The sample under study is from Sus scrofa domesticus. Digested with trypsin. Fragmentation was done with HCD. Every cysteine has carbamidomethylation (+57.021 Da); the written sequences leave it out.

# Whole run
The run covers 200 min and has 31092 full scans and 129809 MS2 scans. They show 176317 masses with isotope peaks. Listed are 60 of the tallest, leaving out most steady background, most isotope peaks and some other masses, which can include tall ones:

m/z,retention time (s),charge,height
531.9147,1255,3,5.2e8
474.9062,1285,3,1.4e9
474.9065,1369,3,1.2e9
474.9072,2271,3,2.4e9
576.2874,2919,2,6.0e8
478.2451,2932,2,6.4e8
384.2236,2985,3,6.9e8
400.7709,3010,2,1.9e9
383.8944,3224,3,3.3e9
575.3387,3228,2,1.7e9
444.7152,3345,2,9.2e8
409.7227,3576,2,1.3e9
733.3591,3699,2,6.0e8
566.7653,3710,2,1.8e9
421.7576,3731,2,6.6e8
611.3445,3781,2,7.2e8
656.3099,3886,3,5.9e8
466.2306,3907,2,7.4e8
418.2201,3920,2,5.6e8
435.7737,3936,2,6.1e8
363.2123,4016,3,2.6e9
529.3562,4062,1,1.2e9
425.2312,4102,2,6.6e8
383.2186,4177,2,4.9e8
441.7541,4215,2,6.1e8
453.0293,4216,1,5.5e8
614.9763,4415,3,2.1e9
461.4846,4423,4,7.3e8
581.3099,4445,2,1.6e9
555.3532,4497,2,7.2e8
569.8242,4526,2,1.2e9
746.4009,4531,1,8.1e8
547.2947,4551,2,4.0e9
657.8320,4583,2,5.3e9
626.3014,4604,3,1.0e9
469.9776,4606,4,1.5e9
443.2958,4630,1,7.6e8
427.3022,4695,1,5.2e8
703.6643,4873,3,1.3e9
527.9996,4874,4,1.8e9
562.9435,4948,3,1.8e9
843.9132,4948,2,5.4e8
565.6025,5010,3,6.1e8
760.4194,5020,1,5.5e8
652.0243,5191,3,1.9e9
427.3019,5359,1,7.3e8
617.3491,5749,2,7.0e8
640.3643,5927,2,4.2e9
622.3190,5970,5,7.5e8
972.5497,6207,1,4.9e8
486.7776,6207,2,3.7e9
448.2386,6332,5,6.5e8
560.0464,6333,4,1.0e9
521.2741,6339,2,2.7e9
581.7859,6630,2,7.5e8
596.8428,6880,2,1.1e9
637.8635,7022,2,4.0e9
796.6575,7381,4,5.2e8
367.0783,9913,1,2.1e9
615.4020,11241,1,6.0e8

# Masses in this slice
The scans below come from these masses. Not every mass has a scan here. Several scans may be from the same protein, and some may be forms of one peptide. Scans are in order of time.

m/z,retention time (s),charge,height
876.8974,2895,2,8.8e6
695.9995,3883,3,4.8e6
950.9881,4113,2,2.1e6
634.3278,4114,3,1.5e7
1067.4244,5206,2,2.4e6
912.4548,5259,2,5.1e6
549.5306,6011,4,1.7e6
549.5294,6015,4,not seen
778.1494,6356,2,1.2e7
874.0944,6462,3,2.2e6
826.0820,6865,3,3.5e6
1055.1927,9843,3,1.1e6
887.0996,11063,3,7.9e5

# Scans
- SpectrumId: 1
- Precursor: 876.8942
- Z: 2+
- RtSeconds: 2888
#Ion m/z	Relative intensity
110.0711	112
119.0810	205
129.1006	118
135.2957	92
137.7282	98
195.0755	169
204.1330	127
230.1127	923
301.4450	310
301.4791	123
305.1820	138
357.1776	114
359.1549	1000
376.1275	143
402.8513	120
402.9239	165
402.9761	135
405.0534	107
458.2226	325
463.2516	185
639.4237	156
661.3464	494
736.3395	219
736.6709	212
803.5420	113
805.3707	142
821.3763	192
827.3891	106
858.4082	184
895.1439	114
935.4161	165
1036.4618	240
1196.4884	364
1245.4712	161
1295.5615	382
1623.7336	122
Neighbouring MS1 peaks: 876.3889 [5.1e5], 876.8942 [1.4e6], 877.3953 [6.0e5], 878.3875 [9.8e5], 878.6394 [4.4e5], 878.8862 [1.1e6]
Peptide call: TQEVVCTNCPTGTTGK, 0.99
Protein: Laminin subunit gamma-1 (LAMC1, A0A8D0REQ7)
Fragment annotation: [(129.1006, "y1-H2O"), (204.1330, "y2"), (230.1127, "b2"), (305.1820, "y3"), (357.1776, "internal-QEV"), (359.1549, "b3"), (376.1275, "internal-CTN"), (458.2226, "b4"), (463.2516, "y5"), (661.3464, "y7"), (821.3763, "y8"), (935.4161, "y9"), (1036.4618, "y10"), (1196.4884, "y11"), (1295.5615, "y12")]

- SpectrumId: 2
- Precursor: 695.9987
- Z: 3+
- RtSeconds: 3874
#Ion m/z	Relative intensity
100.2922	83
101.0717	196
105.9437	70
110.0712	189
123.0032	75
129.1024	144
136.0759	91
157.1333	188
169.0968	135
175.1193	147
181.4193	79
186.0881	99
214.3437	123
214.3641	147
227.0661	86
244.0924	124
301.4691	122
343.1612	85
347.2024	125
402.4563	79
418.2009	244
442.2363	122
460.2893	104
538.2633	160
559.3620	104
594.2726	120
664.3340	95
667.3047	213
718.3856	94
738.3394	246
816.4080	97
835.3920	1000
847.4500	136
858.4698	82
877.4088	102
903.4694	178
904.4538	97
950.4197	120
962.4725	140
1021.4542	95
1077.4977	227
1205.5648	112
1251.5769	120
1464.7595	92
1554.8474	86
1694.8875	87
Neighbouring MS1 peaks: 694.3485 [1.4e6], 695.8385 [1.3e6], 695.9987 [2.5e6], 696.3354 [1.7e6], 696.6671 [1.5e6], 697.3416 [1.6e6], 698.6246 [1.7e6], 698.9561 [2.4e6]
Peptide call: VDQALHTQTAADPAEEYAR, 0.99
Protein: Thimet oligopeptidase (THOP1, P47788)
Fragment annotation: [(101.0717, "immonium Q"), (110.0712, "immonium H"), (136.0759, "immonium Y"), (169.0968, "internal-PA"), (175.1193, "y1"), (244.0924, "internal-DQ"), (343.1612, "b3"), (418.2009, "y7(2+)"), (538.2633, "y4"), (664.3340, "b6"), (667.3047, "y5"), (738.3394, "y6"), (835.3920, "y7"), (950.4197, "y8"), (1021.4542, "y9")]

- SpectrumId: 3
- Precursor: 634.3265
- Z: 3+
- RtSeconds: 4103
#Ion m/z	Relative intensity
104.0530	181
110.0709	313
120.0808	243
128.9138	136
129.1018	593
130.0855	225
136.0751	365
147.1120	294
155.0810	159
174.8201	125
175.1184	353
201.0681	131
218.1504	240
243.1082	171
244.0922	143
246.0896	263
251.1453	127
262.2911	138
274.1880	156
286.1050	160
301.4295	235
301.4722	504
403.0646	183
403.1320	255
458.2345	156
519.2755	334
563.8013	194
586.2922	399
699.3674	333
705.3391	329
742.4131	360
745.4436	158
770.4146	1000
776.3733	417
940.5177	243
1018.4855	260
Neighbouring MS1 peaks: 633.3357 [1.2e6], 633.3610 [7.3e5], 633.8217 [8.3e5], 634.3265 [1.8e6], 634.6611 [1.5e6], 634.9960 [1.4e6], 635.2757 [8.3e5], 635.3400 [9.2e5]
Peptide call: TREAQLALGNAAADATEAK, 0.99
Protein: Laminin subunit gamma-1 (LAMC1, A0A8D0REQ7)
Fragment annotation: [(129.1018, "y1-H2O"), (130.0855, "y1-NH3"), (147.1120, "y1"), (218.1504, "y2"), (243.1082, "internal-GNA"), (458.2345, "b4"), (519.2755, "y5"), (586.2922, "b5"), (699.3674, "b6"), (705.3391, "y7"), (742.4131, "a7"), (770.4146, "b7"), (776.3733, "y8"), (940.5177, "b9"), (1018.4855, "y11")]

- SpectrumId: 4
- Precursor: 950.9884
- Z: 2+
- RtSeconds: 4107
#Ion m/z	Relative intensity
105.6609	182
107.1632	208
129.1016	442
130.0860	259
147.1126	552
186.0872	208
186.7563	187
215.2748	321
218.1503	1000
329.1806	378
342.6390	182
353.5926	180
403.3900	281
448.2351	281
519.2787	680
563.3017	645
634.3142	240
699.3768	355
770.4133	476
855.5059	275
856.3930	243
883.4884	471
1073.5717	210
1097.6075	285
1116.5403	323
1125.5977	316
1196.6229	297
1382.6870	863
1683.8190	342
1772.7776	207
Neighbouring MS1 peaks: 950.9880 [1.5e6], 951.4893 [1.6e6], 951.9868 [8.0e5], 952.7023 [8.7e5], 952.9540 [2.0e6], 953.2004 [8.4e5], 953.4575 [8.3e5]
The same neutral mass as scan 3, at another charge and at about the same time. Recurring here: that scan's b6, b7, y1, y2 and y5.
Peptide call: TREAQLALGNAAADATEAK, 0.99
Protein: Laminin subunit gamma-1 (LAMC1, A0A8D0REQ7)
Fragment annotation: [(129.1016, "y1-H2O"), (130.0860, "y1-NH3"), (147.1126, "y1"), (186.0872, "internal-NA"), (218.1503, "y2"), (329.1806, "y3-H2O"), (448.2351, "y4"), (519.2787, "y5"), (563.3017, "b11(2+)"), (634.3142, "y6"), (699.3768, "b6"), (770.4133, "b7"), (855.5059, "a8"), (883.4884, "b8"), (1097.6075, "a11"), (1125.5977, "b11"), (1196.6229, "b12"), (1382.6870, "b14"), (1683.8190, "b17")]

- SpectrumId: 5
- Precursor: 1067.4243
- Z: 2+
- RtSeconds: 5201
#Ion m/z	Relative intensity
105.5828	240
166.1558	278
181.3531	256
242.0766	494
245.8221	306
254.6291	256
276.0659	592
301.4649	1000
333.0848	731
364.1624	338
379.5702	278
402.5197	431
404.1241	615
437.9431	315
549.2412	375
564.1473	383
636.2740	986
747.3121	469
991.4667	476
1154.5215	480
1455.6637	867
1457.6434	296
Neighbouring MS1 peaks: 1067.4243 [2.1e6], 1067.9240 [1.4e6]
Peptide call: DCGACDPGFYNLQSGQGCK, 0.99
Protein: Laminin subunit gamma-1 (LAMC1, A0A8D0REQ7)
Fragment annotation: [(276.0659, "b2"), (333.0848, "b3"), (364.1624, "y3"), (404.1241, "b4"), (549.2412, "y5"), (564.1473, "b5"), (636.2740, "y6"), (747.3121, "y7-NH3"), (991.4667, "y9"), (1154.5215, "y10"), (1455.6637, "y13")]

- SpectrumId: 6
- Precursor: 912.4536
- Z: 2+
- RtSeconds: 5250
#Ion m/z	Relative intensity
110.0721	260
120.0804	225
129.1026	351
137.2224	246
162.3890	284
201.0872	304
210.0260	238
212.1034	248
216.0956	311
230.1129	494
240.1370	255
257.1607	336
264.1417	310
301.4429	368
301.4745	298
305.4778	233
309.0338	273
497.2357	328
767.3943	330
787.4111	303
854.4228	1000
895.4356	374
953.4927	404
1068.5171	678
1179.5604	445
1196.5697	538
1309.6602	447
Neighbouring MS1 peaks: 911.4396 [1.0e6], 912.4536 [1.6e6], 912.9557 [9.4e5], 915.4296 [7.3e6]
Peptide call: VGTQELQDVSYENTLK, 0.90
Protein: Thimet oligopeptidase (THOP1, P47788)
Fragment annotation: [(129.1026, "a2"), (212.1034, "internal-TQ-H2O"), (216.0956, "internal-NT"), (230.1129, "internal-TQ"), (240.1370, "b3-H2O"), (497.2357, "b5-H2O"), (767.3943, "y6"), (854.4228, "y7"), (953.4927, "y8"), (1068.5171, "y9"), (1179.5604, "y10-NH3"), (1196.5697, "y10"), (1309.6602, "y11")]

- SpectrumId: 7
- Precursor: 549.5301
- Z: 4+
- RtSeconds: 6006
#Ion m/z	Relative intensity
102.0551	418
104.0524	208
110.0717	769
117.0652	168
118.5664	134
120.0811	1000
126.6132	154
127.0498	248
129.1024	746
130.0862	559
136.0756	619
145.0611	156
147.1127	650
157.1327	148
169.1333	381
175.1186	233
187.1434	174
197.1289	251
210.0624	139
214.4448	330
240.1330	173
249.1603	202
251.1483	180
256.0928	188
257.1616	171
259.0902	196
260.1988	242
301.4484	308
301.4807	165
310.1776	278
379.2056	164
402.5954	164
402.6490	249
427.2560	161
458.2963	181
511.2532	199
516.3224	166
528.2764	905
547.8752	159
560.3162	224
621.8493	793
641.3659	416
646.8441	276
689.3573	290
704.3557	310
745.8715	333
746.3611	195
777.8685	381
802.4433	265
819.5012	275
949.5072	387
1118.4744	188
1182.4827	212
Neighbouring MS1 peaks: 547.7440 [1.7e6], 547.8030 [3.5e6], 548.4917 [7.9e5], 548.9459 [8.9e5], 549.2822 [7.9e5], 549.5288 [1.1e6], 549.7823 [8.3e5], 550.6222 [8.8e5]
Peptide call: KQEAAIM(+15.99)DYNRDIEEILK, 0.90
Protein: Laminin subunit gamma-1 (LAMC1, A0A8D0REQ7)
Fragment annotation: [(102.0551, "immonium E"), (104.0524, "immonium M"), (120.0811, "b2-H2O(2+)"), (129.1024, "y1-H2O"), (130.0862, "y1-NH3"), (136.0756, "immonium Y"), (147.1127, "y1"), (187.1434, "y3(2+)"), (240.1330, "b2-NH3"), (257.1616, "b2"), (260.1988, "y2"), (511.2532, "b5-NH3"), (528.2764, "b5"), (641.3659, "b6"), (646.8441, "y10(2+)"), (704.3557, "y11(2+)"), (745.8715, "y12-CH4SO(2+)"), (777.8685, "y12(2+)")]
Another precursor seems to contribute: GSEEPPVFLEIHYK (3+, m/z 548.94): b2 145.0611, y2 310.1776, y4 560.3162, y5 689.3573, y6 802.4433, y7 949.5072

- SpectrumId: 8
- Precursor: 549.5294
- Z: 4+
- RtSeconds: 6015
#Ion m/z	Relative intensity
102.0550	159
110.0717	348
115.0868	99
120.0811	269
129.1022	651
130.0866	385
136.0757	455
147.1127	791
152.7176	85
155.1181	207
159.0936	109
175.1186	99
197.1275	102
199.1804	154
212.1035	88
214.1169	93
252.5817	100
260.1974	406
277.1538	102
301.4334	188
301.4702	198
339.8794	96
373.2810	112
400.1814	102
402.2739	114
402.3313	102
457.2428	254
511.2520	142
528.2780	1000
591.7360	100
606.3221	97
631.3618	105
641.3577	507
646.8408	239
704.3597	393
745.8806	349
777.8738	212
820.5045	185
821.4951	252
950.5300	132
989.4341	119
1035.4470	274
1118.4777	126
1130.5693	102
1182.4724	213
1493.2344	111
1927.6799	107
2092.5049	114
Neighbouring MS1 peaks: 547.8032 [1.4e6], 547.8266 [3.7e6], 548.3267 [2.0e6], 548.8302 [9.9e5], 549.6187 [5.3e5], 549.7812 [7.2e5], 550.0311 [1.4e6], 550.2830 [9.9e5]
The same precursor as scan 7 and at about the same time. Recurring here: that scan's b5, b6, y1, y2, y10(2+), y11(2+) and y12(2+).
Peptide call: KQEAAIM(+15.99)DYNRDIEEILK, 0.99
Protein: Laminin subunit gamma-1 (LAMC1, A0A8D0REQ7)
Fragment annotation: [(102.0550, "immonium E"), (120.0811, "b2-H2O(2+)"), (129.1022, "y1-H2O"), (130.0866, "y1-NH3"), (136.0757, "immonium Y"), (147.1127, "y1"), (260.1974, "y2"), (373.2810, "y3"), (400.1814, "internal-QEAA"), (457.2428, "b4"), (511.2520, "b5-NH3"), (528.2780, "b5"), (631.3618, "y5"), (641.3577, "b6"), (646.8408, "y10(2+)"), (704.3597, "y11(2+)"), (745.8806, "y12-CH4SO(2+)"), (777.8738, "y12(2+)")]

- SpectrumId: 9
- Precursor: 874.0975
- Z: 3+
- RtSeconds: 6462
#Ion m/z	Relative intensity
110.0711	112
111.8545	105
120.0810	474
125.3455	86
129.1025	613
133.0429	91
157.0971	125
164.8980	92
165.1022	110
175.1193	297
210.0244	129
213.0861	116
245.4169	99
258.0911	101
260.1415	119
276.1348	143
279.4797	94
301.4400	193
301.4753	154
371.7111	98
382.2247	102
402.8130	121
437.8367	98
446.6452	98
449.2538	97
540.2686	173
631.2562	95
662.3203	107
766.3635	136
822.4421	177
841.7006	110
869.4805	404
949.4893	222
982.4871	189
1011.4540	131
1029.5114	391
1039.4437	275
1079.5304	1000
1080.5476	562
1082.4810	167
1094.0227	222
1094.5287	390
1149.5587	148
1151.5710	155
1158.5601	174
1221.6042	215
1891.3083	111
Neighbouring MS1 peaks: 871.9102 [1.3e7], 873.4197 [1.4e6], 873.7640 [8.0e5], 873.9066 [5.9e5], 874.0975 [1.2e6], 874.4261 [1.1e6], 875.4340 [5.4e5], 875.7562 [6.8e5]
Peptide call: MKPPAACAGDALDVAAPCSAVNYLR as its M+2 isotope, 0.90
Protein: Thimet oligopeptidase (THOP1, P47788)
Fragment annotation: [(133.0429, "immonium C(cam)"), (175.1193, "y1"), (260.1415, "b2"), (540.2686, "y9(2+)"), (822.4421, "y7"), (982.4871, "y8"), (1079.5304, "y9"), (1221.6042, "y11")]

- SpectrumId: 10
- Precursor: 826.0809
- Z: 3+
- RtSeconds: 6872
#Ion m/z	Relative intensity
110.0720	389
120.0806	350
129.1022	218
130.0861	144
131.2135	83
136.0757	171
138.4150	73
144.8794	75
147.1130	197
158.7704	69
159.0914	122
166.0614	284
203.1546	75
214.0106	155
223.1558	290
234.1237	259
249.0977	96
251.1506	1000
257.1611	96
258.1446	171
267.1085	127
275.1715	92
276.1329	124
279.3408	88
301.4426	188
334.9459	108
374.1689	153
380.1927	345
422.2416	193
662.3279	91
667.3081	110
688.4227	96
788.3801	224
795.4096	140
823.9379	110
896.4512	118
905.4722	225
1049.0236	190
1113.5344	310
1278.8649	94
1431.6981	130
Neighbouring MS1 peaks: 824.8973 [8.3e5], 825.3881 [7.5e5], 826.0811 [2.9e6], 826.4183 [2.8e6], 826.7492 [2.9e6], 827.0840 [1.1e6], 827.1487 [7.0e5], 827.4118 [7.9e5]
Peptide call: LHEATDYPWRPTLTPFEFQK, 0.90
Protein: Laminin subunit gamma-1 (LAMC1, A0A8D0REQ7)
Fragment annotation: [(110.0720, "immonium H"), (120.0806, "immonium F"), (129.1022, "y1-H2O"), (130.0861, "y1-NH3"), (136.0757, "immonium Y"), (147.1130, "y1"), (159.0914, "immonium W"), (223.1558, "a2"), (249.0977, "internal-HE-H2O"), (251.1506, "b2"), (257.1611, "y2-H2O"), (258.1446, "y2-NH3"), (267.1085, "internal-HE"), (275.1715, "y2"), (276.1329, "internal-FQ"), (374.1689, "internal-PFE"), (380.1927, "b3"), (422.2416, "y3"), (667.3081, "b6"), (795.4096, "y6"), (823.9379, "y13(2+)"), (896.4512, "y7"), (905.4722, "y14(2+)"), (1049.0236, "y17(2+)")]

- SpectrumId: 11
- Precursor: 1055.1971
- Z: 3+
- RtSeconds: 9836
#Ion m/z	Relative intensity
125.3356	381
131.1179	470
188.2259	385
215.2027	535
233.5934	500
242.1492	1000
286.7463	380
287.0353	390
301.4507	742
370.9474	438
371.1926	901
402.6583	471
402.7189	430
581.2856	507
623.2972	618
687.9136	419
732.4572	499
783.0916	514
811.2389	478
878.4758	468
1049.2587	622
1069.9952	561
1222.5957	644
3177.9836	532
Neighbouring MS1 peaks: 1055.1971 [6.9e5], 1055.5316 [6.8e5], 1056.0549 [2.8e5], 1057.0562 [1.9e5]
Peptide call: LQELENLIANLGTGDEMVTDQAFEDRLK as its M+1 isotope, 0.55
Protein: Laminin subunit gamma-1 (LAMC1, A0A8D0REQ7), if the peptide is right
Fragment annotation: [(242.1492, "b2"), (371.1926, "b3"), (878.4758, "y7"), (1069.9952, "y19(2+)"), (1222.5957, "y10")]

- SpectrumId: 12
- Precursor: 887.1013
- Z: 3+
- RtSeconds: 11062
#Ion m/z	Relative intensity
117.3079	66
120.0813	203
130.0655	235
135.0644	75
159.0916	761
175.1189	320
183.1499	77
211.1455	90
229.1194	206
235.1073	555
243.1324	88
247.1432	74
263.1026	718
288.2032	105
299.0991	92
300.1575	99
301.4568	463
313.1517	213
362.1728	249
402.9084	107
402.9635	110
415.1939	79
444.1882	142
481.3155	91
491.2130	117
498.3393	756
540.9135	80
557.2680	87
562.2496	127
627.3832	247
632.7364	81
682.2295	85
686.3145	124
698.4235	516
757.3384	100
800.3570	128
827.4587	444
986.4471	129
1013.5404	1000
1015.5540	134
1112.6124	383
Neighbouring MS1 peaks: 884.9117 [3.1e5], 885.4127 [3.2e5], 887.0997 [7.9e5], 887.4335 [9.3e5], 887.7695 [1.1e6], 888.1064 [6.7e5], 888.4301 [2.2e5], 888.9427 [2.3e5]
Peptide call: DFVEAPSQMLENWVWEAEPLLR, 0.99
Protein: Thimet oligopeptidase (THOP1, P47788)
Fragment annotation: [(120.0813, "immonium F"), (159.0916, "immonium W"), (175.1189, "y1"), (183.1499, "internal-PL-CO"), (211.1455, "internal-PL"), (229.1194, "internal-VE"), (235.1073, "a2"), (243.1324, "internal-LE"), (247.1432, "internal-FV"), (263.1026, "b2"), (288.2032, "y2"), (300.1575, "internal-VEA"), (313.1517, "internal-PSQ"), (362.1728, "b3"), (444.1882, "internal-PSQM"), (481.3155, "y4-NH3"), (491.2130, "b4"), (498.3393, "y4"), (562.2496, "b5"), (627.3832, "y5"), (686.3145, "internal-PSQMLE"), (698.4235, "y6"), (827.4587, "y7"), (1013.5404, "y8"), (1112.6124, "y9")]

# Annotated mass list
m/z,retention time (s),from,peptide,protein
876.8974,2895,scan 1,TQEVVCTNCPTGTTGK,LAMC1
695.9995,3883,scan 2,VDQALHTQTAADPAEEYAR,THOP1
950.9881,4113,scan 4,TREAQLALGNAAADATEAK,LAMC1
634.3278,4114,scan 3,TREAQLALGNAAADATEAK,LAMC1
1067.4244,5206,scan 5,DCGACDPGFYNLQSGQGCK,LAMC1
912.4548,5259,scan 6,VGTQELQDVSYENTLK,THOP1
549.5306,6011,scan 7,KQEAAIM(+15.99)DYNRDIEEILK,LAMC1
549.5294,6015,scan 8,KQEAAIM(+15.99)DYNRDIEEILK,LAMC1
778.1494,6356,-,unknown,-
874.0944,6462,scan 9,MKPPAACAGDALDVAAPCSAVNYLR as its M+2 isotope,THOP1
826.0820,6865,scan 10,LHEATDYPWRPTLTPFEFQK,LAMC1
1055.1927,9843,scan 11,LQELENLIANLGTGDEMVTDQAFEDRLK as its M+1 isotope (uncertain),"LAMC1, if the peptide is right"
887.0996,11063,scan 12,DFVEAPSQMLENWVWEAEPLLR,THOP1

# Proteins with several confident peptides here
- Scans 1, 3, 4, 5, 7, 8 and 10: 5 peptides of Laminin subunit gamma-1 (LAMC1, A0A8D0REQ7). These scans cover residues 626-645, 786-801, 914-932, 1404-1422 and 1566-1583 of its 1608 residues. Scan 11 may belong here too.
- Scans 2, 6, 9 and 12: 4 peptides of Thimet oligopeptidase (THOP1, P47788). These scans cover residues 1-25, 51-66, 499-520 and 560-578 of its 687 residues.